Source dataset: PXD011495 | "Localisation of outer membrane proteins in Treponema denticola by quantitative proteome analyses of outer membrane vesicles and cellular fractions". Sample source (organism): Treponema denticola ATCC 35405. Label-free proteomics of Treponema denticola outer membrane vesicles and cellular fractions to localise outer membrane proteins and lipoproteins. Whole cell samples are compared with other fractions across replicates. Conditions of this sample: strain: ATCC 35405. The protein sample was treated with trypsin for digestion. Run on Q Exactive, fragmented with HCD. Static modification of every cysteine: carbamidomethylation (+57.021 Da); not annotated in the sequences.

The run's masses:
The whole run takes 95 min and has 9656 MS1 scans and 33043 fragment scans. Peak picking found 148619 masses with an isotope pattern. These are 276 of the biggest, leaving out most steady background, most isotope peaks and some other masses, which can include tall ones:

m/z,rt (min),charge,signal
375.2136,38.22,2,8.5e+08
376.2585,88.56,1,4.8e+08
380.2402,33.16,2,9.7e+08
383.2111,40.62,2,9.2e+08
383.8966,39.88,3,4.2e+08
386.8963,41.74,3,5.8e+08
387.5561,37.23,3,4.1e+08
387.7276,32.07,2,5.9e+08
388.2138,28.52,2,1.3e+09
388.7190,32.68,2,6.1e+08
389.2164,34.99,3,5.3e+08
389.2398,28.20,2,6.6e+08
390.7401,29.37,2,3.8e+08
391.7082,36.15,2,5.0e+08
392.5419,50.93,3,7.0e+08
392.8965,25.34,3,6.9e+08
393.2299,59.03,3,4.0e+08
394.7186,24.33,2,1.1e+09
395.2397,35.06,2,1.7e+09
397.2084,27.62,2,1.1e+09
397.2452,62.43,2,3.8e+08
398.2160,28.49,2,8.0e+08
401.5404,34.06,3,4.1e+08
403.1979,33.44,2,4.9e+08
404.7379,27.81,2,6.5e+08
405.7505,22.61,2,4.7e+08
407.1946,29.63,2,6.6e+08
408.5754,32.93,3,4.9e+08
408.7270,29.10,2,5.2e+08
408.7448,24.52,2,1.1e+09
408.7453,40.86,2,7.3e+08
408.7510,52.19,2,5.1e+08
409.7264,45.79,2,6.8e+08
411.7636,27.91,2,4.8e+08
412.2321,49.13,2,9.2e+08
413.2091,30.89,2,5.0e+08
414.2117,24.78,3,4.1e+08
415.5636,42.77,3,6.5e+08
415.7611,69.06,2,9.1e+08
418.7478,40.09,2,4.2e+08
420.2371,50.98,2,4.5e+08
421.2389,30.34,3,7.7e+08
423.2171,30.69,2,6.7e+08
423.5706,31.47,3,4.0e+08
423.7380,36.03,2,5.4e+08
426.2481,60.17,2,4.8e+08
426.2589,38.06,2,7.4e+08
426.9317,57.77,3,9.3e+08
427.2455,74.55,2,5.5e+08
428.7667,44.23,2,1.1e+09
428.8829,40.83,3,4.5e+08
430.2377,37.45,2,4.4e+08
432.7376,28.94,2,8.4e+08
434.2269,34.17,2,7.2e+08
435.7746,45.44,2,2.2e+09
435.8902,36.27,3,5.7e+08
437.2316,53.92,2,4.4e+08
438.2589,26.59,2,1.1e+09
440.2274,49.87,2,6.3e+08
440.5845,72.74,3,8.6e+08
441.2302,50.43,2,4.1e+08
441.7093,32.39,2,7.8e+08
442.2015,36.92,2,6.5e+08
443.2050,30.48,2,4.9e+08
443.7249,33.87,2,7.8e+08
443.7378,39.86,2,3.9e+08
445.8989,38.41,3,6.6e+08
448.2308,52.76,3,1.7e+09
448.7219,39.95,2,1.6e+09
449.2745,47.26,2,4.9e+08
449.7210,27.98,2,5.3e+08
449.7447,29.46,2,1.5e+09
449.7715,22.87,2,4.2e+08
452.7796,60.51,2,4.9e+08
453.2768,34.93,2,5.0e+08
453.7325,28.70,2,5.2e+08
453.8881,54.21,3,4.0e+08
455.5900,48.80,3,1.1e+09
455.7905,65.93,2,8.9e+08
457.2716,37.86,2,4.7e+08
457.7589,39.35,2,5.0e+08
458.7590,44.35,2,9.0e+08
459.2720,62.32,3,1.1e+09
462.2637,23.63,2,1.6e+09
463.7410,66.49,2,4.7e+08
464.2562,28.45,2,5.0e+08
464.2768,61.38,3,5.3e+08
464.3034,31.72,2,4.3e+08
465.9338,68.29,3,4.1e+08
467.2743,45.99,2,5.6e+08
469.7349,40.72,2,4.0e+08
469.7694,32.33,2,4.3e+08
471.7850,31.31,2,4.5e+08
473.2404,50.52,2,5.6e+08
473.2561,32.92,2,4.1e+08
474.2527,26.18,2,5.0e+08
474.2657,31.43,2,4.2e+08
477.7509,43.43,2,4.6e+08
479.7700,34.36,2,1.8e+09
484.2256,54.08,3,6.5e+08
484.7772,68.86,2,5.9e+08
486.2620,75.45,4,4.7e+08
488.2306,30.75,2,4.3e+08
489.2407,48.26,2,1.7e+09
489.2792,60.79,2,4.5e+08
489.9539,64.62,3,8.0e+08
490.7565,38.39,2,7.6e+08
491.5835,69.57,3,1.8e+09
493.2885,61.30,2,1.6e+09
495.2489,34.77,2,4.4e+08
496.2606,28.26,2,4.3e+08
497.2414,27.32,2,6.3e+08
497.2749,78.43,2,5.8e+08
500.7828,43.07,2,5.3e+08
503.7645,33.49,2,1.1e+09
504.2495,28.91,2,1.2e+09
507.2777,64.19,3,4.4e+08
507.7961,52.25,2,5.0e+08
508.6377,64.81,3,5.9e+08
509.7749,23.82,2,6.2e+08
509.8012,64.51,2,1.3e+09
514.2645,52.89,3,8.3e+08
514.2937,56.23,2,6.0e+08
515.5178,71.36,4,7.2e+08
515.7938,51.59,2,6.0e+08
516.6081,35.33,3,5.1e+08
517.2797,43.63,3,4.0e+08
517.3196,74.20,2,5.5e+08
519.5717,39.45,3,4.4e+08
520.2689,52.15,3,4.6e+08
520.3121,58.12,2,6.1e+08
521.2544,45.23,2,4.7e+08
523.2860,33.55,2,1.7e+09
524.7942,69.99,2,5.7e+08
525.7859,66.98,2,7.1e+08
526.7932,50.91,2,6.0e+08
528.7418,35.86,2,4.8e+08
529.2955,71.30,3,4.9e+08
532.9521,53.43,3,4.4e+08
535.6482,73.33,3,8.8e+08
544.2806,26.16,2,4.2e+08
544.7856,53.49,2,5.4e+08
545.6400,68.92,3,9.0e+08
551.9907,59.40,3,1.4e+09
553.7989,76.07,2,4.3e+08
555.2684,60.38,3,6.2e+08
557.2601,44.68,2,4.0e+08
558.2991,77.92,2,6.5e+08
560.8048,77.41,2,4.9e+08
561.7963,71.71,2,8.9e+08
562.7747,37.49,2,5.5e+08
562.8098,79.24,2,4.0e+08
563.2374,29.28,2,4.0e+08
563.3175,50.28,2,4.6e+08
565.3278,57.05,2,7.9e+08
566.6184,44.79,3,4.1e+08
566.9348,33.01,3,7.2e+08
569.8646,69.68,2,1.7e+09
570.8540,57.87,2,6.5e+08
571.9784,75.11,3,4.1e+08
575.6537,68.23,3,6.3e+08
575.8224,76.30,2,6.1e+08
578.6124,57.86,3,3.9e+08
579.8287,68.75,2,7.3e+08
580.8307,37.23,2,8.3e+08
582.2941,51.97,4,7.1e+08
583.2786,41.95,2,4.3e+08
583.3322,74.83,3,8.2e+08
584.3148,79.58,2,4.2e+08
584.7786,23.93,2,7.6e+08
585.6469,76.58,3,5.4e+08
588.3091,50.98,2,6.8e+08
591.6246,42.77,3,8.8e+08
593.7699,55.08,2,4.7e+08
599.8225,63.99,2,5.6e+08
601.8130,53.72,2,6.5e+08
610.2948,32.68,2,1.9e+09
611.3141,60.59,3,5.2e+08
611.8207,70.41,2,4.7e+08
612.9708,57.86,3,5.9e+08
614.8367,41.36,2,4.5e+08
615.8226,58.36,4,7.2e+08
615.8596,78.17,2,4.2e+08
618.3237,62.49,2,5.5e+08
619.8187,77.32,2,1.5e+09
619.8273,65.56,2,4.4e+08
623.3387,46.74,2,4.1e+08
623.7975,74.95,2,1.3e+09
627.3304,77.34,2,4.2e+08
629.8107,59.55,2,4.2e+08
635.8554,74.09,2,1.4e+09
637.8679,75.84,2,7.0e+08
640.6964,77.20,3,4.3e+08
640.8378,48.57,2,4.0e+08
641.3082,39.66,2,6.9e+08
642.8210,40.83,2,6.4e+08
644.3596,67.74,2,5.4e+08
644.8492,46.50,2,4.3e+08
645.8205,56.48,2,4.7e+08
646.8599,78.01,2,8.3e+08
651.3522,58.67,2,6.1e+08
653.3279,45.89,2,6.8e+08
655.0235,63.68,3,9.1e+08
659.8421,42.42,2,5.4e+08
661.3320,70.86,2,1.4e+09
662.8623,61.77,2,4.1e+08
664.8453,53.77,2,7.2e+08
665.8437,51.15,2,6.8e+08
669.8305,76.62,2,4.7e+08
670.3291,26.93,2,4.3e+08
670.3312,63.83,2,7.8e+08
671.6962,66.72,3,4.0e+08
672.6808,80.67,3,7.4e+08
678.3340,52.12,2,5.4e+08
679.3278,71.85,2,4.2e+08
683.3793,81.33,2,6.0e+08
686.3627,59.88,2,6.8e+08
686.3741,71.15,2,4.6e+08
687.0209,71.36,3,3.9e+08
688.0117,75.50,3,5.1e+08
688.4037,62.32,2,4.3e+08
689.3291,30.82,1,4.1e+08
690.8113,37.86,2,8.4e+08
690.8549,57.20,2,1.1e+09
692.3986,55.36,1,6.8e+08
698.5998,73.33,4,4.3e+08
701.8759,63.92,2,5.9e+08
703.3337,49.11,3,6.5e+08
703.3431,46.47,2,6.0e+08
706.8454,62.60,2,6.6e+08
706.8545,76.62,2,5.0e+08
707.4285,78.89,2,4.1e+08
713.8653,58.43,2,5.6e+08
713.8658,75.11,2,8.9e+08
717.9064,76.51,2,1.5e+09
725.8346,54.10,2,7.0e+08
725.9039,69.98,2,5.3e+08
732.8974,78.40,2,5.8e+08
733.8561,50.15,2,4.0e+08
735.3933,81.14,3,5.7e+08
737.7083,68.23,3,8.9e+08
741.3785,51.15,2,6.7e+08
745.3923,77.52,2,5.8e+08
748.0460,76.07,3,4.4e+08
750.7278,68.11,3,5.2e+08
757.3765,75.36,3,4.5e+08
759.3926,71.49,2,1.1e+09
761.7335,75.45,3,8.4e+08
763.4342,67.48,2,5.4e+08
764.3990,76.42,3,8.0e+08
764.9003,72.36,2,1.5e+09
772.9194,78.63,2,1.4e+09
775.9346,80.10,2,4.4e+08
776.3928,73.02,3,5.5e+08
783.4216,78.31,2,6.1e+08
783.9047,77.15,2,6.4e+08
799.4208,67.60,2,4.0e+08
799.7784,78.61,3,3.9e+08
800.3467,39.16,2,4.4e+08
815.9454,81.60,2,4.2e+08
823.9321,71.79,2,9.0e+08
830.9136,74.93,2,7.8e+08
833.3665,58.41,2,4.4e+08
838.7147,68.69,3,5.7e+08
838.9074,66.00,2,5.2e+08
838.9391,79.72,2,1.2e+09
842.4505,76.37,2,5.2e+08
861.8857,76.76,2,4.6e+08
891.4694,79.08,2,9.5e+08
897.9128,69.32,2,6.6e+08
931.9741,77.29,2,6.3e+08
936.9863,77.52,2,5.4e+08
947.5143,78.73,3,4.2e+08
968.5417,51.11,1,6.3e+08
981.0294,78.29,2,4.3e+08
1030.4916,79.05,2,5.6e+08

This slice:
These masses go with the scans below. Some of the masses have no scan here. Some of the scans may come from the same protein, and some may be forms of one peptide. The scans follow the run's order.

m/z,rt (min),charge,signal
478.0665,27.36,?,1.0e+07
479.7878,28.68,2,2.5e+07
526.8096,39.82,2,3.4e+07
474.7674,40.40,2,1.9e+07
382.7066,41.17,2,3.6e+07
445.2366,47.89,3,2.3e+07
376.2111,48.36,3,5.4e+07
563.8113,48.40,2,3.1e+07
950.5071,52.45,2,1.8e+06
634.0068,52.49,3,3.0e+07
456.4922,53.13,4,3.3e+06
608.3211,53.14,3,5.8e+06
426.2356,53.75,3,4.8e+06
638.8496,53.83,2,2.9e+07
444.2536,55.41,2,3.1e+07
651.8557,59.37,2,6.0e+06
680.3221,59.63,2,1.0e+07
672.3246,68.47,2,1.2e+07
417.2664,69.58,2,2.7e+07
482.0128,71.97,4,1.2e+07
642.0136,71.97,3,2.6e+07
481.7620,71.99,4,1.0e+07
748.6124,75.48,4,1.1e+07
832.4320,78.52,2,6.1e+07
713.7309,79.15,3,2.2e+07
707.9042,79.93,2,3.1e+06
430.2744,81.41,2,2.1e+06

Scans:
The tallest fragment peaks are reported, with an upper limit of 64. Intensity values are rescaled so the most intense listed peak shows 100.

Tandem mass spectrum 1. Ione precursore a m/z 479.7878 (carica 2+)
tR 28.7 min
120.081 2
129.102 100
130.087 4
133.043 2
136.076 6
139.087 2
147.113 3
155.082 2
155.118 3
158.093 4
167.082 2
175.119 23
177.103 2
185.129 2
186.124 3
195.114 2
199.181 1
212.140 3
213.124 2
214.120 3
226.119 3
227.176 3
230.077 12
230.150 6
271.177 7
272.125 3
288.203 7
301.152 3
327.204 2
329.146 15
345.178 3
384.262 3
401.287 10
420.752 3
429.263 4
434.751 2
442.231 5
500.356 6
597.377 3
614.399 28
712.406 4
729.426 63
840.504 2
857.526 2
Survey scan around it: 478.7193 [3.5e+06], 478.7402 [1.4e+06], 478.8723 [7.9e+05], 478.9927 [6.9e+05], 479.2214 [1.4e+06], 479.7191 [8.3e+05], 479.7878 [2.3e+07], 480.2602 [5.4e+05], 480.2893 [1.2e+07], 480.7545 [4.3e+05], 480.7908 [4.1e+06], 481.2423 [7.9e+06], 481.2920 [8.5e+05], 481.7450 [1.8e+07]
Interpretation: TKDNVILR
Match confidence: 0.99
Annotation: y1-NH3 at 158.093; y1 at 175.119; int NV-CO at 186.124; int IL-CO at 199.181; b2-H2O at 212.140; b2-NH3 at 213.124; int NV at 214.120; int IL at 227.176; int DN at 230.077; b2 at 230.150; y2-NH3 at 271.177; y2 at 288.203; int NVI at 327.204; int DNV at 329.146; b3 at 345.178; y3-NH3 at 384.262; y3 at 401.287; y7-NH3(2+) at 420.752; y7(2+) at 429.263; int DNVI at 442.231; y4 at 500.356; y5-NH3 at 597.377; y5 at 614.399; y6-NH3 at 712.406; y6 at 729.426; y7 at 857.526

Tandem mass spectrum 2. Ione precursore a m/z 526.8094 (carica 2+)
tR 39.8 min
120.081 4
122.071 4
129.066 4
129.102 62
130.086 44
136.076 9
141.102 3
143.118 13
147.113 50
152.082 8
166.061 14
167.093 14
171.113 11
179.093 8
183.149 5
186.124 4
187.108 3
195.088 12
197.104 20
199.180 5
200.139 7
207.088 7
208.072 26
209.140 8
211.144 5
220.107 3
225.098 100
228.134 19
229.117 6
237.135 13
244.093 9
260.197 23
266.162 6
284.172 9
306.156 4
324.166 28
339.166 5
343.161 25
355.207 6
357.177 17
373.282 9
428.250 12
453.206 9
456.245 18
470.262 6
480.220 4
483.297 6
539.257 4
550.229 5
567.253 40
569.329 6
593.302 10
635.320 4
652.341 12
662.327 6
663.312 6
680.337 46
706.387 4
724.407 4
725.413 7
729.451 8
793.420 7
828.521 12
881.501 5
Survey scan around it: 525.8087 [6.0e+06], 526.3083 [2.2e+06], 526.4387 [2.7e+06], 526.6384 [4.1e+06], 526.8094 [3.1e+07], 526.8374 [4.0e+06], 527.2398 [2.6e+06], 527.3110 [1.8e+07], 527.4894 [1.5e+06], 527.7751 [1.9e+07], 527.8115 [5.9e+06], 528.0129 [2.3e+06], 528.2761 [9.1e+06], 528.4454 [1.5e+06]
Interpretation: SHVENIIIK
Match confidence: 0.99
Annotation: y1-H2O at 129.102; y1-NH3 at 130.086; y1 at 147.113; a2 at 197.104; int NI-CO at 200.139; b2-H2O at 207.088; int HV-CO at 209.140; b2 at 225.098; int NI at 228.134; int VE at 229.117; int HV at 237.135; int EN at 244.093; y2 at 260.197; b3-H2O at 306.156; b3 at 324.166; int ENI-H2O at 339.166; int VEN at 343.161; int ENI at 357.177; y3 at 373.282; b4 at 453.206; int VENI at 456.245; int ENII at 470.262; int HVEN at 480.220; y8(2+) at 483.297; a5 at 539.257; b5-NH3 at 550.229; b5 at 567.253; a6 at 652.341; b6-H2O at 662.327; b6-NH3 at 663.312; b6 at 680.337; y6 at 729.451; b7 at 793.420; y7 at 828.521

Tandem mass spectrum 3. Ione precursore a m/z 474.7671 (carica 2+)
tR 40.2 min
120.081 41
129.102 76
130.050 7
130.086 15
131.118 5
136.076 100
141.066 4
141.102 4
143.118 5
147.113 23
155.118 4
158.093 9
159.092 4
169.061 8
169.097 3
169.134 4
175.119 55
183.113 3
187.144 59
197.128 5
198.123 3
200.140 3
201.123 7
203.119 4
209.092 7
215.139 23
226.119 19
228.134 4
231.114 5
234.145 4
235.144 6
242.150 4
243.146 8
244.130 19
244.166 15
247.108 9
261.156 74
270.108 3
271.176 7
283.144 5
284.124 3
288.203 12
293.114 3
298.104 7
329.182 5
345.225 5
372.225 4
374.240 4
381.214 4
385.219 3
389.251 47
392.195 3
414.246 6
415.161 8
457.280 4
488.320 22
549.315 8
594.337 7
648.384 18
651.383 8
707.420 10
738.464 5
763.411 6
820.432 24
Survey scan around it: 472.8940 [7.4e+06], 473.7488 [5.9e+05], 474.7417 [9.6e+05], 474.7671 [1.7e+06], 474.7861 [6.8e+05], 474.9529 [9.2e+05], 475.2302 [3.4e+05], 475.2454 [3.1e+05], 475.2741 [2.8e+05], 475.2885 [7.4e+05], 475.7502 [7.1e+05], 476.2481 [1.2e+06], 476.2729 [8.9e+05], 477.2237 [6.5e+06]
Interpretation: KGDVFNLR
Match confidence: 0.99
Annotation: imm(F) at 120.081; y1-NH3 at 158.093; b2-NH3 at 169.097; y1 at 175.119; y2-NH3 at 271.176; b3-H2O at 283.144; b3-NH3 at 284.124; y2 at 288.203; y3-NH3 at 385.219; y4 at 549.315; y5 at 648.384; y6 at 763.411; y7 at 820.432

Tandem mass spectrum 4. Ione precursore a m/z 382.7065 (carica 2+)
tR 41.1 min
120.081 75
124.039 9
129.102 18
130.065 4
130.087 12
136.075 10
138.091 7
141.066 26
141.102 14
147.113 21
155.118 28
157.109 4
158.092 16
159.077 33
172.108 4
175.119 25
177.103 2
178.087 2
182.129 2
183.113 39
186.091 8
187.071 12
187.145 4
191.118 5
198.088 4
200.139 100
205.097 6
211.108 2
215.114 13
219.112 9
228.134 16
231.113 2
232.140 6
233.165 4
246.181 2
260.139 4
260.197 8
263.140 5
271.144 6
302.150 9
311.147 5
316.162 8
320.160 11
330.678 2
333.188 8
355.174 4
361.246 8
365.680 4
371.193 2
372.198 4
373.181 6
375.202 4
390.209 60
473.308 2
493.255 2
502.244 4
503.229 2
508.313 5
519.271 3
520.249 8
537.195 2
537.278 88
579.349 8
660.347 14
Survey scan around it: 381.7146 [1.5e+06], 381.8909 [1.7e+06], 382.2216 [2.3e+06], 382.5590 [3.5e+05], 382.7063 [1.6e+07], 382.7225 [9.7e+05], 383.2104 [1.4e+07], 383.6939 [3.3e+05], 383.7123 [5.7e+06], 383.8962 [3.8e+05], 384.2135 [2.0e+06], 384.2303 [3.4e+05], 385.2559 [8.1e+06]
Interpretation: NLFGTGR
Match confidence: 0.99
Annotation: imm(F) at 120.081; int GT-H2O at 141.066; y1-H2O at 157.109; y1-NH3 at 158.092; int GT at 159.077; y1 at 175.119; int FG-CO at 177.103; a2 at 200.139; int FG at 205.097; b2-NH3 at 211.108; y2-NH3 at 215.114; b2 at 228.134; y2 at 232.140; y5-H2O(2+) at 260.139; y3-NH3 at 316.162; y3 at 333.188; y4-H2O at 372.198; y4-NH3 at 373.181; b3 at 375.202; y4 at 390.209; y5-H2O at 519.271; y5-NH3 at 520.249; y5 at 537.278

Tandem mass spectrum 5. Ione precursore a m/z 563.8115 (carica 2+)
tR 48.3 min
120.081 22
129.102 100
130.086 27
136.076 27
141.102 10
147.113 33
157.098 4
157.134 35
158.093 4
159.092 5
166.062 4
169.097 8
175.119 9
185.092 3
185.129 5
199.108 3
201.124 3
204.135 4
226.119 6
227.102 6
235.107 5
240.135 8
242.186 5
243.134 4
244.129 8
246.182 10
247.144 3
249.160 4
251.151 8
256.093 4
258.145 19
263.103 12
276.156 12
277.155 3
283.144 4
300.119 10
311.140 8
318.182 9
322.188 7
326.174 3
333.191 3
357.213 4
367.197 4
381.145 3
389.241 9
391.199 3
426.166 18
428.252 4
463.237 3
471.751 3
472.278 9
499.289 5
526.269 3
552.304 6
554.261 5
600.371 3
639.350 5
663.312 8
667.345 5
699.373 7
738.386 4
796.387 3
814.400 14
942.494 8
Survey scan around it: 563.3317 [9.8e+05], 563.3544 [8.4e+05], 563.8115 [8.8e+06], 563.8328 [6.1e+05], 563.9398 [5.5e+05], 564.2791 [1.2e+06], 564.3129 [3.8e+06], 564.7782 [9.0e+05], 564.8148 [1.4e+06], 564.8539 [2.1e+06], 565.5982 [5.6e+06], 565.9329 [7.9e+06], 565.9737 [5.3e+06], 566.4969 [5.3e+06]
Interpretation: ALKDFYIEK
Match confidence: 0.99
Annotation: imm(F) at 120.081; y1-H2O at 129.102; y1-NH3 at 130.086; imm(Y) at 136.076; y1 at 147.113; a2 at 157.134; b2 at 185.129; int DF-CO at 235.107; int LK at 242.186; int IE at 243.134; int KD at 244.129; int YI-CO at 249.160; y2-H2O at 258.145; int DF at 263.103; y2 at 276.156; int YI at 277.155; int FY-CO at 283.144; int FY at 311.140; int LKD at 357.213; y3 at 389.241; int KDF at 391.199; int DFY at 426.166; b4 at 428.252; y7-NH3(2+) at 463.237; y7(2+) at 471.751; y4 at 552.304; int KDFY at 554.261; y5 at 699.373; b6 at 738.386; y6-H2O at 796.387; y6 at 814.400; y7 at 942.494

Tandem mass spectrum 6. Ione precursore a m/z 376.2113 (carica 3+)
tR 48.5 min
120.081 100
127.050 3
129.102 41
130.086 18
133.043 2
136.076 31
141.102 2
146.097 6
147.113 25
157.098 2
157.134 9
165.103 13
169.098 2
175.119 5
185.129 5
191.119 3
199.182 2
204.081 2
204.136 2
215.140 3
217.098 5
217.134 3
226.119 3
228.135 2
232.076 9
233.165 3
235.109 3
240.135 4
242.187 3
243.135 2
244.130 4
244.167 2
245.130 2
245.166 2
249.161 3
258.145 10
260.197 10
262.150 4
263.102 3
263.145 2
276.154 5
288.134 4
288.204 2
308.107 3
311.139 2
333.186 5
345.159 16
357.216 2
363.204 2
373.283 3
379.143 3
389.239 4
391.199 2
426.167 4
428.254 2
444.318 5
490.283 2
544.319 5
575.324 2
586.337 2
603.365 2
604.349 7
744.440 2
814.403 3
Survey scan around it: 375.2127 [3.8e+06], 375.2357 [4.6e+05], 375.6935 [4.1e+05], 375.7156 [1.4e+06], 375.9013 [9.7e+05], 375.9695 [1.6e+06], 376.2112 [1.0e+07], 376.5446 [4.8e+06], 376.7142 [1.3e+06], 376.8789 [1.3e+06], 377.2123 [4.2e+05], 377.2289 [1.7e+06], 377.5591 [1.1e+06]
The same neutral mass as scan 5, at another charge and at about the same time. Shared peaks include scan 5's b2, b4, y1, y2, y3 and y6.
Interpretation: ALKDFYIEK
Match confidence: 0.99
Annotation: imm(F) at 120.081; y1-H2O at 129.102; y1-NH3 at 130.086; imm(Y) at 136.076; y1 at 147.113; a2 at 157.134; b2 at 185.129; int IE-CO at 215.140; int DF-CO at 235.109; int LK at 242.187; int IE at 243.135; int KD at 244.130; y2-H2O at 258.145; int DF at 263.102; y2 at 276.154; int FY at 311.139; int LKD at 357.216; y3 at 389.239; int KDF at 391.199; int DFY at 426.167; b4 at 428.254; b5 at 575.324; y6 at 814.403

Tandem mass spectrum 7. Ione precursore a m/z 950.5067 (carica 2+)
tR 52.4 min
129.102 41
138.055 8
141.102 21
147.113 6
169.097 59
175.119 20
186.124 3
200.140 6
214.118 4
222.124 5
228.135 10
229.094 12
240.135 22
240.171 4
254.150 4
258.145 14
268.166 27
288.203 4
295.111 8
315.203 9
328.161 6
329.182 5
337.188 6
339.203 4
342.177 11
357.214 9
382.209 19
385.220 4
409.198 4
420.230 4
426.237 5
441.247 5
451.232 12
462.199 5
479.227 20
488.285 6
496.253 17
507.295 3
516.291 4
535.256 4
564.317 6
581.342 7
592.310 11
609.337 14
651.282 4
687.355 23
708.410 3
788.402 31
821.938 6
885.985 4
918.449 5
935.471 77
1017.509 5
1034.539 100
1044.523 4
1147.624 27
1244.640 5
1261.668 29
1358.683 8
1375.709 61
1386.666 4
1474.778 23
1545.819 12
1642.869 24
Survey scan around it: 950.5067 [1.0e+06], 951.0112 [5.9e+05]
Interpretation: EKPAVNNIVFTGNNNIR
Match confidence: 0.99
Annotation: int PA-CO at 141.102; int PA at 169.097; y1 at 175.119; int VN-CO at 186.124; int NI-CO at 200.140; int VN at 214.118; int NI at 228.135; int NN at 229.094; b2-H2O at 240.135; b2 at 258.145; int PAV at 268.166; y2 at 288.203; int VNN at 328.161; b3-H2O at 337.188; int NNI at 342.177; int PAVN at 382.209; y3-NH3 at 385.220; b4 at 426.237; int VNNI at 441.247; int PAVNN at 496.253; b5-H2O at 507.295; y4 at 516.291; int PAVNNI at 609.337; y6 at 687.355; y7 at 788.402; y15(2+) at 821.938; y16(2+) at 885.985; y8-NH3 at 918.449; y8 at 935.471; y9-NH3 at 1017.509; y9 at 1034.539; y10 at 1147.624; y11-NH3 at 1244.640; y11 at 1261.668; y12-NH3 at 1358.683; y12 at 1375.709; y13 at 1474.778; y14 at 1545.819; y15 at 1642.869

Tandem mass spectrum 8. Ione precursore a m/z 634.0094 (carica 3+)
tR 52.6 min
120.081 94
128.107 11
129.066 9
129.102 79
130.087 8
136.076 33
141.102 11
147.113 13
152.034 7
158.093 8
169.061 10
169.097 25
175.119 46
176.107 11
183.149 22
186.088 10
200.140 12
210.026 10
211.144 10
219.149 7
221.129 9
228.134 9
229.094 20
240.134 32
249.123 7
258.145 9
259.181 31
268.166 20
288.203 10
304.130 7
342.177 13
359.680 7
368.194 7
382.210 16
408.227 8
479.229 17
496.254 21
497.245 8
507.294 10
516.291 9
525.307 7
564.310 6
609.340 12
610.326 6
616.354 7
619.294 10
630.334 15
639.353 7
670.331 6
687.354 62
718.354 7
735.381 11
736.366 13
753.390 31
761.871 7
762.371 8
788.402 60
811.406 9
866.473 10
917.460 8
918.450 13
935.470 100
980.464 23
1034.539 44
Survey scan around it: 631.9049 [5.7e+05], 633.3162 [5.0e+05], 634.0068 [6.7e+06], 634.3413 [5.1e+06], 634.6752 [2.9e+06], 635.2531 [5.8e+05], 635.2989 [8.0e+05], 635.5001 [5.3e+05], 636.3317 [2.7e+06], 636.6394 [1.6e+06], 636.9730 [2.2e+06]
The same neutral mass as scan 7, at another charge and at about the same time. Shared peaks include scan 7's b2, y1, y2, y4, y6, y7, y8 and y9.
Interpretation: EKPAVNNIVFTGNNNIR
Match confidence: 0.99
Annotation: imm(F) at 120.081; y1-NH3 at 158.093; b3-H2O(2+) at 169.097; y1 at 175.119; int NI-CO at 200.140; int FT-CO at 221.129; int NI at 228.134; int NN at 229.094; b2-H2O at 240.134; int FT at 249.123; b2 at 258.145; int PAV at 268.166; y2 at 288.203; int NNI at 342.177; b7-H2O(2+) at 368.194; int PAVN at 382.210; b4-H2O at 408.227; int PAVNN at 496.254; b5-H2O at 507.294; y4 at 516.291; b5 at 525.307; int PAVNNI at 609.340; y5 at 630.334; b6 at 639.353; y6-NH3 at 670.331; y6 at 687.354; b7-H2O at 735.381; b7-NH3 at 736.366; b7 at 753.390; y7 at 788.402; b8 at 866.473; y8-H2O at 917.460; y8-NH3 at 918.450; y8 at 935.470; y9 at 1034.539

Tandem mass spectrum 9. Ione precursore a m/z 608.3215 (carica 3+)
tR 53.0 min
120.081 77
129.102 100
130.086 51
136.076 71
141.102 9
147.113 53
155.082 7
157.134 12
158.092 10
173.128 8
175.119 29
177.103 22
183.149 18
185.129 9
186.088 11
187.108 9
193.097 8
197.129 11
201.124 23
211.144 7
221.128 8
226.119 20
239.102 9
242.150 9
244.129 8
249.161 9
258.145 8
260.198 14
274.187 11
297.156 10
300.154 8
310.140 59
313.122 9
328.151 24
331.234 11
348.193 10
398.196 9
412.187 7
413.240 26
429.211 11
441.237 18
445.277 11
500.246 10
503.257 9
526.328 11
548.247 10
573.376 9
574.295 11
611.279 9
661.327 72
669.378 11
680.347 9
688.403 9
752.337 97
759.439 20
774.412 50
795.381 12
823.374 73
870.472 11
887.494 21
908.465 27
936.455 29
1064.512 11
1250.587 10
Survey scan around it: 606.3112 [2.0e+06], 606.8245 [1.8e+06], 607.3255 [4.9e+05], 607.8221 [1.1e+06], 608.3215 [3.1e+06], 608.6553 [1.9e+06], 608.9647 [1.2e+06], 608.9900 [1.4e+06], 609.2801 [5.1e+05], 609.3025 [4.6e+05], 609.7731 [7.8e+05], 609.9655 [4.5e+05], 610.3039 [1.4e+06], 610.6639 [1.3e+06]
Interpretation: GFFREDALQADKNAIK
Match confidence: 0.99
Annotation: imm(F) at 120.081; y1-H2O at 129.102; y1-NH3 at 130.086; y1 at 147.113; a2 at 177.103; y2 at 260.198; int DAL at 300.154; y3 at 331.234; b7(2+) at 412.187; int ADKN at 429.211; y4 at 445.277; int FRED at 548.247; y5 at 573.376; y6 at 688.403; b6 at 752.337; y7 at 759.439; a7 at 795.381; b7 at 823.374; y8-NH3 at 870.472; y8 at 887.494; a8 at 908.465; b8 at 936.455; b9 at 1064.512; b11 at 1250.587

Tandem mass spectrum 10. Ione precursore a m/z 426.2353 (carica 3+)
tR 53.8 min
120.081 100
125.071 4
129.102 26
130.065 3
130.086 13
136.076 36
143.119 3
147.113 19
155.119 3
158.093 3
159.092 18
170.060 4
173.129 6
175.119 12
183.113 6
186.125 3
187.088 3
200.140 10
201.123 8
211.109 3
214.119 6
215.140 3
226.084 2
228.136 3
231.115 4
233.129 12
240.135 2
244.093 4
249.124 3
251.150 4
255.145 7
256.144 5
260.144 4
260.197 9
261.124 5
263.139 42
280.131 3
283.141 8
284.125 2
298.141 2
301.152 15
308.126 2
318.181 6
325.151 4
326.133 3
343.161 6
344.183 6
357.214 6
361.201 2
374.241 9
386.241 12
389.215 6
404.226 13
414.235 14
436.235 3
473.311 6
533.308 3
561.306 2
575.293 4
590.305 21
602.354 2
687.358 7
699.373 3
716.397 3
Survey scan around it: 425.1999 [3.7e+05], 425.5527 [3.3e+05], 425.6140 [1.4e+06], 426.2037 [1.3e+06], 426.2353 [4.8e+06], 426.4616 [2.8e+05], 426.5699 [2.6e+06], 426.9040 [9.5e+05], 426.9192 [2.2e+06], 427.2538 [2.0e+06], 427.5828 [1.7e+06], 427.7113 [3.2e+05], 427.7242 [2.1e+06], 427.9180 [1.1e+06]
Interpretation: KGDIFNEVNIK
Match confidence: 0.99
Annotation: imm(F) at 120.081; y1-H2O at 129.102; y1-NH3 at 130.086; y1 at 147.113; b2 at 186.125; y2 at 260.197; b3-H2O at 283.141; b3-NH3 at 284.125; b3 at 301.152; int NEV-H2O at 325.151; int NEV at 343.161; y3-NH3 at 357.214; y3 at 374.241; a4 at 386.241; b4 at 414.235; y4 at 473.311; a5 at 533.308; b5 at 561.306; y5 at 602.354; y6-NH3 at 699.373; y6 at 716.397

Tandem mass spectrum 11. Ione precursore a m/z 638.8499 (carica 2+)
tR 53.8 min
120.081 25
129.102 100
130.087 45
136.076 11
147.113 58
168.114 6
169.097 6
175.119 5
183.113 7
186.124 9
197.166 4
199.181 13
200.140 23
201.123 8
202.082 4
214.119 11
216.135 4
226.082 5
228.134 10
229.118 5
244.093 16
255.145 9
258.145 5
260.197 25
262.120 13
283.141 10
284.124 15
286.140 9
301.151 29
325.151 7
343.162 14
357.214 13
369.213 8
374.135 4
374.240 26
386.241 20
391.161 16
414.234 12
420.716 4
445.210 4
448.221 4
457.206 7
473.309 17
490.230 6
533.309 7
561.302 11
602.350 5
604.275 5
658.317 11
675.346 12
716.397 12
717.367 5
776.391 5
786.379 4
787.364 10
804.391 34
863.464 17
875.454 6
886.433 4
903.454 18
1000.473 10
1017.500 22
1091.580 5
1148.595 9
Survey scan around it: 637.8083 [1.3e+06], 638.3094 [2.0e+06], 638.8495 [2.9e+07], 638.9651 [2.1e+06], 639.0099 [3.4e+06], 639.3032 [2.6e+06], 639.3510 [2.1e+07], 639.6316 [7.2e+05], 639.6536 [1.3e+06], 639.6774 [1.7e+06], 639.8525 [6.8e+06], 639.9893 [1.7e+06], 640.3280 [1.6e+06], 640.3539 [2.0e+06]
The same neutral mass as scan 10, at another charge and at about the same time. The peaks in common include scan 10's b4, b5, y1, y2, y3, y4, y5 and y6.
Interpretation: KGDIFNEVNIK
Match confidence: 0.99
Annotation: imm(F) at 120.081; y1-H2O at 129.102; y1-NH3 at 130.087; y1 at 147.113; b2-H2O at 168.114; b2-NH3 at 169.097; b2 at 186.124; int NI-CO at 200.140; int DI-CO at 201.123; int VN at 214.119; int NE-H2O at 226.082; int NI at 228.134; int DI at 229.118; int NE at 244.093; y2 at 260.197; int FN at 262.120; b3-H2O at 283.141; b3-NH3 at 284.124; int GDI at 286.140; b3 at 301.151; int NEV-H2O at 325.151; int NEV at 343.162; y3-NH3 at 357.214; y3 at 374.240; a4 at 386.241; int FNE at 391.161; b4 at 414.234; int NEVN at 457.206; y4 at 473.309; int DIFN at 490.230; a5 at 533.309; b5 at 561.302; y5 at 602.350; b6-NH3 at 658.317; b6 at 675.346; y6 at 716.397; a7 at 776.391; b7-H2O at 786.379; b7-NH3 at 787.364; b7 at 804.391; y7 at 863.464; b8-NH3 at 886.433; b8 at 903.454; b9-NH3 at 1000.473; b9 at 1017.500; y9 at 1091.580; y10 at 1148.595

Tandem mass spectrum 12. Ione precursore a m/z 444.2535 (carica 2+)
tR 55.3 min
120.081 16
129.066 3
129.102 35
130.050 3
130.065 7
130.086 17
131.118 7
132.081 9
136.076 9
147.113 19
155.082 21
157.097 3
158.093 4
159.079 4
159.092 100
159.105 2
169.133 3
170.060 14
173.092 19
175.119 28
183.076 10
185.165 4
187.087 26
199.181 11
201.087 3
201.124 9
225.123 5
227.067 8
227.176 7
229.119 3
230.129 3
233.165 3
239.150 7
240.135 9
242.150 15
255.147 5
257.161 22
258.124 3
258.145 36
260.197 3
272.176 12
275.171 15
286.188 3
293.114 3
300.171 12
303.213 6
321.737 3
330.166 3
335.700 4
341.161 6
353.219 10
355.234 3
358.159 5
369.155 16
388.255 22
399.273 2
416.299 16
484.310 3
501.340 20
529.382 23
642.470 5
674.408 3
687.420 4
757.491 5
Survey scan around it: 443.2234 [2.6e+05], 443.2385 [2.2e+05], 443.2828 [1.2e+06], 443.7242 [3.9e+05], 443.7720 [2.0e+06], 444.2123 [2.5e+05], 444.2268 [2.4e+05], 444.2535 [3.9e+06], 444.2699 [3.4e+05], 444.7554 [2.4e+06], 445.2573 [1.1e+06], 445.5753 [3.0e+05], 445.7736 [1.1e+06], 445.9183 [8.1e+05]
Interpretation: EAWLLQK
Match confidence: 0.90
Annotation: y1-H2O at 129.102; y1-NH3 at 130.086; y1 at 147.113; imm(W) at 159.092; a2 at 173.092; b2-H2O at 183.076; int LL-CO at 199.181; b2 at 201.087; int LL at 227.176; int AW-CO at 230.129; int LQ at 242.150; y2-H2O at 257.161; int AW at 258.124; y2-NH3 at 258.145; int WL-CO at 272.176; y2 at 275.171; int WL at 300.171; y5-NH3(2+) at 335.700; int LLQ at 355.234; b3-H2O at 369.155; y3 at 388.255; y4-NH3 at 484.310; y4 at 501.340; y5 at 687.420

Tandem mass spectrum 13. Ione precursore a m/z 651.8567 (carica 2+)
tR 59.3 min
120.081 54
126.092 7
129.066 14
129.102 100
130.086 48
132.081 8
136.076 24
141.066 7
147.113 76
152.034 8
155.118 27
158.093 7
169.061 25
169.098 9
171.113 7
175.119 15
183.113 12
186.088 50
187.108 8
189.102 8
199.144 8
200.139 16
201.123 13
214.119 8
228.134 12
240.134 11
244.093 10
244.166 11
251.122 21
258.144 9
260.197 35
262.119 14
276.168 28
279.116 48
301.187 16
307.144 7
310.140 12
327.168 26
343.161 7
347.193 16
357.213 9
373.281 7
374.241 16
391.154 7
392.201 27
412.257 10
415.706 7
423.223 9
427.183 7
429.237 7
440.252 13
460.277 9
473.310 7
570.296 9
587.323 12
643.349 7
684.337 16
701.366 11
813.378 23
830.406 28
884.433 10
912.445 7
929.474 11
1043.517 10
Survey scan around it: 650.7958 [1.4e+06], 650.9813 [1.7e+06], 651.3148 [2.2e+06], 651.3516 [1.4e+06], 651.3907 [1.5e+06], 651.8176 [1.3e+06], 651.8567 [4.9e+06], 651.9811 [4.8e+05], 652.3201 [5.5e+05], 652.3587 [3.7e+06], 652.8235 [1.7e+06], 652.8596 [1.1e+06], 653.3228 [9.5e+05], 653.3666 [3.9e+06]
Against scan 11, this peptide measures about 26.01 Da heavier. Recurring here: that scan's y1, y2, y3 and y4. Shifted by that mass: scan 11's b3 to 327.168, b4 to 440.252, b5 to 587.323, b6 to 701.366, b7 to 830.406.
Interpretation: (+26.02)-KGDIFNEVNIK
Match confidence: 0.80
Annotation: imm(F) at 120.081; y1-H2O at 129.102; y1-NH3 at 130.086; y1 at 147.113; b1 at 155.118; int NI-CO at 200.139; int VN at 214.119; int NI at 228.134; int NE at 244.093; y2 at 260.197; int FN at 262.119; b3-NH3 at 310.140; b3 at 327.168; int NEV at 343.161; y3-NH3 at 357.213; y3 at 374.241; a4 at 412.257; b7(2+) at 415.706; b4-NH3 at 423.223; b4 at 440.252; y4 at 473.310; b5-NH3 at 570.296; b5 at 587.323; parent-NH3(2+) at 643.349; b6-NH3 at 684.337; b6 at 701.366; b7-NH3 at 813.378; b7 at 830.406; b8-NH3 at 912.445; b8 at 929.474; b9 at 1043.517

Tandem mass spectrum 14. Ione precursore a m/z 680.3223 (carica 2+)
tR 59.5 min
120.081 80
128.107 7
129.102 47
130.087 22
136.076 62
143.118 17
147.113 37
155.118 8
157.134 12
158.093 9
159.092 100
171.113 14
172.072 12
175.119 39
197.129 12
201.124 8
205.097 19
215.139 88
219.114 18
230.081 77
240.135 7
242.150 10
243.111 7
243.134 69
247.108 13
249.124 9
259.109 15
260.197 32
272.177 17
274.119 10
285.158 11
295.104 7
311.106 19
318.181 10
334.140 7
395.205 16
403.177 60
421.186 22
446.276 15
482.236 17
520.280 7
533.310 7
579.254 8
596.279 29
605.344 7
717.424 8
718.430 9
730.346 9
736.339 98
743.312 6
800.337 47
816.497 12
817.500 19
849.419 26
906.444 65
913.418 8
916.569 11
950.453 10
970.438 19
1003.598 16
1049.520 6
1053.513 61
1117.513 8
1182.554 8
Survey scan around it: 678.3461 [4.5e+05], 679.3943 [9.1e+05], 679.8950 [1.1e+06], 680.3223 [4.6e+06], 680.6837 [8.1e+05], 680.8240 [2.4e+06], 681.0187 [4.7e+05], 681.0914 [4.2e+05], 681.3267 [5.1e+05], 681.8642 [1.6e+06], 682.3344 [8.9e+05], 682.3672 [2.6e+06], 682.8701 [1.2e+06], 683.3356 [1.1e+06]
Interpretation: LEFGLGM(+15.99)NSGYR
Match confidence: 0.99
Annotation: imm(F) at 120.081; imm(Y) at 136.076; y1-NH3 at 158.093; y1 at 175.119; a2 at 215.139; b2 at 243.134; int FGL at 318.181; int EFG at 334.140; y3 at 395.205; y4 at 482.236; y5-NH3 at 579.254; y5 at 596.279; y7-CH4SO at 736.339; y6 at 743.312; y7 at 800.337; y8-CH4SO at 849.419; y9-CH4SO at 906.444; y8 at 913.418; y9 at 970.438; y10-CH4SO at 1053.513; y10 at 1117.513; y11-CH4SO at 1182.554

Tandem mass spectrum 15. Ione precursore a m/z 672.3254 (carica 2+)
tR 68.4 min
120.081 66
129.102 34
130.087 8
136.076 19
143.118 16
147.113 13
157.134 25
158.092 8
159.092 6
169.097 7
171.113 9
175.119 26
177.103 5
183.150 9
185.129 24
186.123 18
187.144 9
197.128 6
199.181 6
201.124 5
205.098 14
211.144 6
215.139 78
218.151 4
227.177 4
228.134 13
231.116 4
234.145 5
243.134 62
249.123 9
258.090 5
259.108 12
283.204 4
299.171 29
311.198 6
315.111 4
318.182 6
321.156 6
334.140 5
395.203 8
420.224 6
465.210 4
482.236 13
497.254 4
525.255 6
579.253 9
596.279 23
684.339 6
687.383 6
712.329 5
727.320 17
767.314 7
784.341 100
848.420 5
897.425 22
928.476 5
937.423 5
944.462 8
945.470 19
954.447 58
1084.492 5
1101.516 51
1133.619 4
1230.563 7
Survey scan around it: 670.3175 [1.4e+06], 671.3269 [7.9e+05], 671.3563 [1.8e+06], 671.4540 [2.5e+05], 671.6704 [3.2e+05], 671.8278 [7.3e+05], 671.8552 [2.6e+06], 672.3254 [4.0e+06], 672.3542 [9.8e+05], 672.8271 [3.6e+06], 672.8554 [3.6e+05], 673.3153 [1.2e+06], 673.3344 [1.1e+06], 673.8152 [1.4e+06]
Compared with scan 14, this peptide measures about 15.99 Da lighter. The peaks in common include scan 14's b2, y1, y3, y4 and y5. Shifted by that mass: scan 14's y6 to 727.320, y7 to 784.341, y8 to 897.425, y9 to 954.447, y10 to 1101.516.
Interpretation: LEFGLGMNSGYR
Match confidence: 0.99
Annotation: imm(F) at 120.081; imm(Y) at 136.076; int GL-CO at 143.118; y1-NH3 at 158.092; int GL at 171.113; y1 at 175.119; int FG-CO at 177.103; int FG at 205.098; a2 at 215.139; int GLG at 228.134; b2 at 243.134; int FGL at 318.182; y2-NH3 at 321.156; int EFG at 334.140; y3 at 395.203; y4-NH3 at 465.210; y4 at 482.236; y5-NH3 at 579.253; y5 at 596.279; y6 at 727.320; y7-NH3 at 767.314; y7 at 784.341; y8 at 897.425; y9-NH3 at 937.423; y9 at 954.447; y10-NH3 at 1084.492; y10 at 1101.516; y11 at 1230.563

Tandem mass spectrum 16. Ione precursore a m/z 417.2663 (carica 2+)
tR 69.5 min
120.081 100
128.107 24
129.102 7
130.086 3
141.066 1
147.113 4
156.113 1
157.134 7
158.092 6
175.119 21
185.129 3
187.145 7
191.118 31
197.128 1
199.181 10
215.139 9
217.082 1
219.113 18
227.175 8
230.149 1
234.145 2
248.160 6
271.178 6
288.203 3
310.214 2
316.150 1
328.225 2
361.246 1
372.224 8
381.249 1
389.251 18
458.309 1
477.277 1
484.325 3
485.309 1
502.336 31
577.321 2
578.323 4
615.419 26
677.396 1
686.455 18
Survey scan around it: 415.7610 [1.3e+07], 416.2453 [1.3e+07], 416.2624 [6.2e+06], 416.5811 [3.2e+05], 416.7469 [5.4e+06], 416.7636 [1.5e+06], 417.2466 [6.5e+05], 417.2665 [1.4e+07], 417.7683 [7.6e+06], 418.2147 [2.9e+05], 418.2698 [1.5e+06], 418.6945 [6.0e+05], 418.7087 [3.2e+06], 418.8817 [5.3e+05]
Interpretation: FAIITLR
Match confidence: 0.99
Annotation: imm(F) at 120.081; int AI-CO at 157.134; y1-NH3 at 158.092; y1 at 175.119; int AI at 185.129; int IT-CO at 187.145; a2 at 191.118; int IT-H2O at 197.128; int II-CO at 199.181; int IT at 215.139; b2 at 219.113; int II at 227.175; y2-NH3 at 271.178; y2 at 288.203; int IIT-H2O at 310.214; int IIT at 328.225; y3-NH3 at 372.224; y3 at 389.251; y4-H2O at 484.325; y4-NH3 at 485.309; y4 at 502.336; y5 at 615.419; y6 at 686.455

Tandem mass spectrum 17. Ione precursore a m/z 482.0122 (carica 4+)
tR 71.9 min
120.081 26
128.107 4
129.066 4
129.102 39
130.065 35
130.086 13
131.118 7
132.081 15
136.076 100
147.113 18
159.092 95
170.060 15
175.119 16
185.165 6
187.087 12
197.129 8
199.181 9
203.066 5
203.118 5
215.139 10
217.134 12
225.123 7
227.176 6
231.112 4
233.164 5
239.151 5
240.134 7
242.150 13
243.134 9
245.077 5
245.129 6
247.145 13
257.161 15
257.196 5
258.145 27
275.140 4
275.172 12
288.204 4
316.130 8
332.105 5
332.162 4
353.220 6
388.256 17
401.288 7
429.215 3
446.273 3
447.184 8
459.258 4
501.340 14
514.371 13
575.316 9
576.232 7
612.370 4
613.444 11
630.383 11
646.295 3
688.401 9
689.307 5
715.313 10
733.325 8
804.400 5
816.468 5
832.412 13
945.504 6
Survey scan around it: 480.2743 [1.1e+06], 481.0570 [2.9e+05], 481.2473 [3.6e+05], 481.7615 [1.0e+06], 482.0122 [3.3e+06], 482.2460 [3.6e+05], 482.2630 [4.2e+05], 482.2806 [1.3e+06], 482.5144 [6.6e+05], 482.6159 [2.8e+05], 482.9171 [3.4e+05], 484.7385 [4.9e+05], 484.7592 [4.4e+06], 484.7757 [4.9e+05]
Interpretation: KKPFSDELYWEILQK via the M+1 peak
Match confidence: 0.99
Annotation: imm(F) at 120.081; b2(2+) at 129.102; y1-NH3 at 130.086; imm(Y) at 136.076; y1 at 147.113; imm(W) at 159.092; int IL-CO at 199.181; int SD at 203.066; int EL-CO at 215.139; int PF-CO at 217.134; int EL-H2O at 225.123; int IL at 227.176; int LQ at 242.150; int EL at 243.134; int DE at 245.077; int PF at 245.129; y2-H2O at 257.161; b2 at 257.196; y2-NH3 at 258.145; y2 at 275.172; int WE at 316.130; int PFS at 332.162; y3 at 388.256; int WEI at 429.215; y4 at 501.340; int PFSDE at 576.232; y5-H2O at 612.370; y5 at 630.383; y6 at 816.468; b8 at 945.504

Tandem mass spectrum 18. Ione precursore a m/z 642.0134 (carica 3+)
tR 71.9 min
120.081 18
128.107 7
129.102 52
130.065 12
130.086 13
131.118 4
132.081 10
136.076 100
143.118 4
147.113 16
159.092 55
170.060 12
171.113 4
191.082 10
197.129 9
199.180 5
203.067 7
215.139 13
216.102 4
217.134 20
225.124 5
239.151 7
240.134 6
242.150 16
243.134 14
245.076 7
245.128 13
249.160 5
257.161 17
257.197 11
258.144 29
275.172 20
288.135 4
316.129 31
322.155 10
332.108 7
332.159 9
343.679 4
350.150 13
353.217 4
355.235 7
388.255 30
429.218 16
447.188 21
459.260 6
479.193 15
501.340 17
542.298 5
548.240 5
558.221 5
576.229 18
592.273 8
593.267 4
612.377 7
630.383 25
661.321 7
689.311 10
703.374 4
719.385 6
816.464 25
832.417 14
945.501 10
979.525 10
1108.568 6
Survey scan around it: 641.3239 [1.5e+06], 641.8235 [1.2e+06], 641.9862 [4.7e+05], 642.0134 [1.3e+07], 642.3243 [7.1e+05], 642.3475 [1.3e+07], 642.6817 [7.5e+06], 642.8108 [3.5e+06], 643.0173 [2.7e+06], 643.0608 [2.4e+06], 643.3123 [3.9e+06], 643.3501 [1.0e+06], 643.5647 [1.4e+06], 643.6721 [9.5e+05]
Interpretation: KKPFSDELYWEILQK
Match confidence: 0.99
Annotation: imm(F) at 120.081; b2(2+) at 129.102; y1-NH3 at 130.086; imm(Y) at 136.076; y1 at 147.113; imm(W) at 159.092; int SD at 203.067; int EL-CO at 215.139; int PF-CO at 217.134; int EL-H2O at 225.124; int LQ at 242.150; int EL at 243.134; int DE at 245.076; int PF at 245.128; y2-H2O at 257.161; b2 at 257.197; y2-NH3 at 258.144; y2 at 275.172; int WE-CO at 288.135; int WE at 316.129; int YW-CO at 322.155; int SDE at 332.108; int PFS at 332.159; b6-NH3(2+) at 343.679; int YW at 350.150; int ILQ at 355.235; y3 at 388.255; int PFSD at 447.188; int YWE at 479.193; y4 at 501.340; int WEIL at 542.298; int PFSDE at 576.229; int ELYW at 592.273; y5-H2O at 612.377; y5 at 630.383; int PFSDEL at 689.311; b6 at 703.374; y6 at 816.464; b7 at 832.417; b8 at 945.501; y7 at 979.525; b9 at 1108.568

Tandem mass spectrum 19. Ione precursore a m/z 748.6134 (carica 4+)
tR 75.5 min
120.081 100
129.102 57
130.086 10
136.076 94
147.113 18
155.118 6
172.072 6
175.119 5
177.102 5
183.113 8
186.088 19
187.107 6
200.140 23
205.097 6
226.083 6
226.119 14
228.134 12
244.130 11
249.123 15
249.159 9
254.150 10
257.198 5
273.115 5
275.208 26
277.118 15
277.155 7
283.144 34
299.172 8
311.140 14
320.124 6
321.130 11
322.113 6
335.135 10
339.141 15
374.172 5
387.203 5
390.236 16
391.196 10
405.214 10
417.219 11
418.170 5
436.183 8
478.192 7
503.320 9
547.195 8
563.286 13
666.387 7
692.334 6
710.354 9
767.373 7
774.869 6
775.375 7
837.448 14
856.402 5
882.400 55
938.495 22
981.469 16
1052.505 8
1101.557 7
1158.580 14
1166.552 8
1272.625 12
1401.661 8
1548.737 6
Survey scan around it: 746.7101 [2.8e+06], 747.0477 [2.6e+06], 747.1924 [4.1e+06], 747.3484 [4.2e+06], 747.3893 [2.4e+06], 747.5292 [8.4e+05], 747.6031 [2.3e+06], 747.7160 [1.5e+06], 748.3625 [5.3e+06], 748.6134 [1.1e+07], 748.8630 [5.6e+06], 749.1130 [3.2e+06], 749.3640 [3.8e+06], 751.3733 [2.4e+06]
Interpretation: KFETGFGDVANLYFENGYTGNYIDKK via the M+1 peak
Match confidence: 0.99
Annotation: imm(F) at 120.081; y1-H2O at 129.102; y1-NH3 at 130.086; imm(Y) at 136.076; y1 at 147.113; int NG at 172.072; int GF-CO at 177.102; int AN at 186.088; y3-NH3(2+) at 187.107; int NL-CO at 200.140; int GF at 205.097; int NL at 228.134; int DK at 244.130; int FE-CO at 249.123; int LY-CO at 249.159; y2-H2O at 257.198; y2 at 275.208; int FE at 277.118; int LY at 277.155; int YF-CO at 283.144; int ANL at 299.172; int YF at 311.140; int FGD at 320.124; int NGY at 335.135; b3-H2O at 387.203; y3 at 390.236; int NLY at 391.196; b3 at 405.214; int NGYT at 436.183; y4 at 503.320; b5 at 563.286; y5 at 666.387; b6-H2O at 692.334; b6 at 710.354; b7 at 767.373; y13(2+) at 774.869; y13(2+) isotope at 775.375; y7 at 837.448; y14(2+) at 856.402; b8 at 882.400; y8 at 938.495; b9 at 981.469; b10 at 1052.505; y9 at 1101.557; y10 at 1158.580; b11 at 1166.552; y11 at 1272.625; y12 at 1401.661; y13 at 1548.737

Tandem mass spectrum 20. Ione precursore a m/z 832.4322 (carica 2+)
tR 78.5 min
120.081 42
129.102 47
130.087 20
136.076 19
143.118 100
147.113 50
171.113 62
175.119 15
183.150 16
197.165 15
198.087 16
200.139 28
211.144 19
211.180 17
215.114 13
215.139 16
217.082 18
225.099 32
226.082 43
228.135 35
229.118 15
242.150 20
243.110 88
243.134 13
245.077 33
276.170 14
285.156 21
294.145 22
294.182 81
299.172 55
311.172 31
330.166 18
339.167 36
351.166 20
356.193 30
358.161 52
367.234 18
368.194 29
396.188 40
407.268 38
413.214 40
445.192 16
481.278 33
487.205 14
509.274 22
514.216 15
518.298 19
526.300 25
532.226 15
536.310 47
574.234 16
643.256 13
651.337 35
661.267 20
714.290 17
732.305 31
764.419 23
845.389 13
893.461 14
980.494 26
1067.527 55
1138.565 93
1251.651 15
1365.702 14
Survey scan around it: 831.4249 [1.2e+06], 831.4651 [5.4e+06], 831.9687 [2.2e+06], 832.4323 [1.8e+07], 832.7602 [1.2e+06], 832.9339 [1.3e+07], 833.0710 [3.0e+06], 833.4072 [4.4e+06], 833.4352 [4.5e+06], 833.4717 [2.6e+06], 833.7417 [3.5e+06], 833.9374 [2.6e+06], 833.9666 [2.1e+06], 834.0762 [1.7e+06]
Interpretation: GLQNIASSELDEIFK
Match confidence: 0.99
Annotation: imm(F) at 120.081; y1-H2O at 129.102; y1-NH3 at 130.087; a2 at 143.118; y1 at 147.113; b2 at 171.113; int NI-CO at 200.139; int QN-CO at 215.114; int EL-CO at 215.139; int SE at 217.082; int NI at 228.135; int LD at 229.118; int LQ at 242.150; int QN at 243.110; int EL at 243.134; int DE at 245.077; y2-H2O at 276.170; y2 at 294.182; b3 at 299.172; int SEL at 330.166; int LQN at 356.193; int ELD at 358.161; b4-NH3 at 396.188; y3 at 407.268; b4 at 413.214; int SELD at 445.192; int ELDE at 487.205; b5-NH3 at 509.274; y4-H2O at 518.298; b5 at 526.300; y4 at 536.310; y5 at 651.337; y6 at 764.419; y7 at 893.461; y8 at 980.494; y9 at 1067.527; y10 at 1138.565; y11 at 1251.651; y12 at 1365.702

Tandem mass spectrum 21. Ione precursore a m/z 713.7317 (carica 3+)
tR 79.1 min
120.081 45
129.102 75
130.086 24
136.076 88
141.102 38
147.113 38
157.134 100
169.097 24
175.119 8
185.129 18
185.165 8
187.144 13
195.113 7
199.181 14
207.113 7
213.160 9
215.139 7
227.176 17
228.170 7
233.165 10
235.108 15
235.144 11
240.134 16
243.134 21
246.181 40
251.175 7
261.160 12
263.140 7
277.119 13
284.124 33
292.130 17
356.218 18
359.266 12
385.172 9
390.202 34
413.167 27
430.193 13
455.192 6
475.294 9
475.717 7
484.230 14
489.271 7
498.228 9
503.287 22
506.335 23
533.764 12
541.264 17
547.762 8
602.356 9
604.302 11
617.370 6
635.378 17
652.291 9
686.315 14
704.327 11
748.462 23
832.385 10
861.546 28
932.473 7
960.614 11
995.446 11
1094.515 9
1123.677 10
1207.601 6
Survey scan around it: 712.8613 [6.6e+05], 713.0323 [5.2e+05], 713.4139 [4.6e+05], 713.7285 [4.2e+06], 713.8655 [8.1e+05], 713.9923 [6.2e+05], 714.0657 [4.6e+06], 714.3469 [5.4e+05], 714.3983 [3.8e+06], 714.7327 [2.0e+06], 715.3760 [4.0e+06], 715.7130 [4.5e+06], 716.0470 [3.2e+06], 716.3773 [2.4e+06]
Interpretation: AIPADEKYQYVLLEFIVK
Match confidence: 0.99
Annotation: imm(F) at 120.081; y1-H2O at 129.102; y1-NH3 at 130.086; imm(Y) at 136.076; int PA-CO at 141.102; y1 at 147.113; a2 at 157.134; int PA at 169.097; b2 at 185.129; int VL-CO at 185.165; int LL-CO at 199.181; int VL at 213.160; int LE-CO at 215.139; int LL at 227.176; y2-H2O at 228.170; int FI-CO at 233.165; int YV-CO at 235.144; int LE at 243.134; y2 at 246.181; int FI at 261.160; int YV at 263.140; int EF at 277.119; int PAD at 284.124; int YQ at 292.130; int LLE at 356.218; y3 at 359.266; int LEF at 390.202; int PADE at 413.167; int YQY at 455.192; int EFIV at 489.271; int LLEF at 503.287; y4 at 506.335; int PADEK at 541.264; y5-H2O at 617.370; y5 at 635.378; int PADEKY at 704.327; y6 at 748.462; y7 at 861.546; y8 at 960.614; y9 at 1123.677

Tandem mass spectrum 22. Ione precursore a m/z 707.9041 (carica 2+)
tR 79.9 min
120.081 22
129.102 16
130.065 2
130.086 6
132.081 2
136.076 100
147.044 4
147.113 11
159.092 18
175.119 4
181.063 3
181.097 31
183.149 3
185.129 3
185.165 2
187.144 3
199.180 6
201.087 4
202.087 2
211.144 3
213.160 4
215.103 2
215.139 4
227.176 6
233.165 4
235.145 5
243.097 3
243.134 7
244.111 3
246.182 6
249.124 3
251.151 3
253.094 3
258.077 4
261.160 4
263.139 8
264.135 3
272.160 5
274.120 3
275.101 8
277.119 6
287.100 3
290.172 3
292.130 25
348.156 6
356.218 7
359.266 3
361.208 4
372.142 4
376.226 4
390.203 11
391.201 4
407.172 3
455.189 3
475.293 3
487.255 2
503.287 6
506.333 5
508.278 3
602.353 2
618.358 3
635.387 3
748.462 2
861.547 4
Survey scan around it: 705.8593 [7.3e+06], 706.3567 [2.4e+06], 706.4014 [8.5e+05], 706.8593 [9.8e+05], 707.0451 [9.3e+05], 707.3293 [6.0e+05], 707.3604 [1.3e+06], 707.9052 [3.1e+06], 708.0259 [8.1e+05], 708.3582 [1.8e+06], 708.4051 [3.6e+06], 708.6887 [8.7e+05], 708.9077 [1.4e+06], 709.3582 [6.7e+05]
Compared with scan 21, the neutral mass is about 724.38 Da lighter. Recurring here: scan 21's y1, y2, y3, y4, y6 and y7.
Interpretation: YQYVLLEFIVK
Match confidence: 0.99
Annotation: imm(F) at 120.081; y1-H2O at 129.102; y1-NH3 at 130.086; imm(Y) at 136.076; y1 at 147.113; int VL-CO at 185.165; int LL-CO at 199.180; int VL at 213.160; int LE-CO at 215.139; int LL at 227.176; int FI-CO at 233.165; int YV-CO at 235.145; int LE at 243.134; y2 at 246.182; int EF-CO at 249.124; int FI at 261.160; int YV at 263.139; a2 at 264.135; b2-H2O at 274.120; b2-NH3 at 275.101; int EF at 277.119; b2 at 292.130; int LLE at 356.218; y3 at 359.266; int YVL at 376.226; int LEF at 390.203; int QYV at 391.201; b3 at 455.189; int LLEF at 503.287; y4 at 506.333; y6 at 748.462; y7 at 861.547

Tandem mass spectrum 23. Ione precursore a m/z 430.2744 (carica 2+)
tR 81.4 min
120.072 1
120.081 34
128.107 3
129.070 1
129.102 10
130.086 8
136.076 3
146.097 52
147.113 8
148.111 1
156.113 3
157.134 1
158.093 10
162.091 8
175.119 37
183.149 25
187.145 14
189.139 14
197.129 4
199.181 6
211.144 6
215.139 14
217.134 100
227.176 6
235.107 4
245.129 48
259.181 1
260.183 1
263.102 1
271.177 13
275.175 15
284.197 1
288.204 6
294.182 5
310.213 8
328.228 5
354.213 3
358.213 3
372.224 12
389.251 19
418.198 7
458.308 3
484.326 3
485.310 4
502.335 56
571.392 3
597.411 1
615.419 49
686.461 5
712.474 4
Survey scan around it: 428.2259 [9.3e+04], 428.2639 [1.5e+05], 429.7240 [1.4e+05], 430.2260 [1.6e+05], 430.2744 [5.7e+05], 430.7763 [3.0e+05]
Against scan 16, the neutral mass is about 26.02 Da heavier. Recurring here: that scan's y1, y2, y3, y4, y5 and y6. Moved by the same mass: that scan's b2 to 245.129.
Interpretation: (+26.02)-FAIITLR
Match confidence: 0.85
Annotation: imm(F) at 120.081; a1 at 146.097; y1-NH3 at 158.093; y1 at 175.119; int IT-CO at 187.145; int IT-H2O at 197.129; int II-CO at 199.181; int IT at 215.139; a2 at 217.134; int II at 227.176; b2 at 245.129; y2-NH3 at 271.177; y2 at 288.204; b3 at 358.213; y3-NH3 at 372.224; y3 at 389.251; y4-H2O at 484.326; y4-NH3 at 485.310; y4 at 502.335; y5-H2O at 597.411; y5 at 615.419; y6 at 686.461

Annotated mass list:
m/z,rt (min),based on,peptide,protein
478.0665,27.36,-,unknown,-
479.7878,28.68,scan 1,TKDNVILR,Outer membrane protein assembly factor BamA (Q73JH4)
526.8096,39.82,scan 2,SHVENIIIK,Outer membrane protein assembly factor BamA (Q73JH4)
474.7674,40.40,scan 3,KGDVFNLR,Outer membrane protein assembly factor BamA (Q73JH4)
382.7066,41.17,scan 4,NLFGTGR,Outer membrane protein assembly factor BamA (Q73JH4)
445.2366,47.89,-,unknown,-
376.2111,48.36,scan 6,ALKDFYIEK,Outer membrane protein assembly factor BamA (Q73JH4)
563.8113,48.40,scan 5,ALKDFYIEK,Outer membrane protein assembly factor BamA (Q73JH4)
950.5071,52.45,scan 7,EKPAVNNIVFTGNNNIR,Outer membrane protein assembly factor BamA (Q73JH4)
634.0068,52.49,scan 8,EKPAVNNIVFTGNNNIR,Outer membrane protein assembly factor BamA (Q73JH4)
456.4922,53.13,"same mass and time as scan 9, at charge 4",GFFREDALQADKNAIK,Outer membrane protein assembly factor BamA (Q73JH4)
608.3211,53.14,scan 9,GFFREDALQADKNAIK,Outer membrane protein assembly factor BamA (Q73JH4)
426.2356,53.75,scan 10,KGDIFNEVNIK,Outer membrane protein assembly factor BamA (Q73JH4)
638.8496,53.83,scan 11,KGDIFNEVNIK,Outer membrane protein assembly factor BamA (Q73JH4)
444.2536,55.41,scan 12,EAWLLQK,Outer membrane protein assembly factor BamA (Q73JH4)
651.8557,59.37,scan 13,(+26.02)-KGDIFNEVNIK (uncertain),"Outer membrane protein assembly factor BamA (Q73JH4), if the peptide is right"
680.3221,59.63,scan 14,LEFGLGM(+15.99)NSGYR,Outer membrane protein assembly factor BamA (Q73JH4)
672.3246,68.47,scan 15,LEFGLGMNSGYR,Outer membrane protein assembly factor BamA (Q73JH4)
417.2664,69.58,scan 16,FAIITLR,Outer membrane protein assembly factor BamA (Q73JH4)
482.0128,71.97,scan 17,KKPFSDELYWEILQK via the M+1 peak,Outer membrane protein assembly factor BamA (Q73JH4)
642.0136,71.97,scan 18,KKPFSDELYWEILQK,Outer membrane protein assembly factor BamA (Q73JH4)
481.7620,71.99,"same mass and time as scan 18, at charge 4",KKPFSDELYWEILQK,Outer membrane protein assembly factor BamA (Q73JH4)
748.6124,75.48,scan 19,KFETGFGDVANLYFENGYTGNYIDKK via the M+1 peak,Outer membrane protein assembly factor BamA (Q73JH4)
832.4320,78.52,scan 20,GLQNIASSELDEIFK,Outer membrane protein assembly factor BamA (Q73JH4)
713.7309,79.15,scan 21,AIPADEKYQYVLLEFIVK,Outer membrane protein assembly factor BamA (Q73JH4)
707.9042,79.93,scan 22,YQYVLLEFIVK,Outer membrane protein assembly factor BamA (Q73JH4)
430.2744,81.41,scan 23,(+26.02)-FAIITLR,Outer membrane protein assembly factor BamA (Q73JH4)

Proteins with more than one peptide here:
- Scans 1, 2, 3, 4, 5, 6, 7, 8, 9, 10, 11, 12, 14, 15, 16, 17, 18, 19, 20, 21, 22 and 23: 16 peptides of Outer membrane protein assembly factor BamA (TDE_2601, Q73JH4). These scans cover residues 39-53, 57-71, 85-119, 131-141, 146-154, 212-234, 303-336, 358-366, 371-378, 463-469, 551-562 and 567-573 of its 818 residues. Scan 13 may belong here too.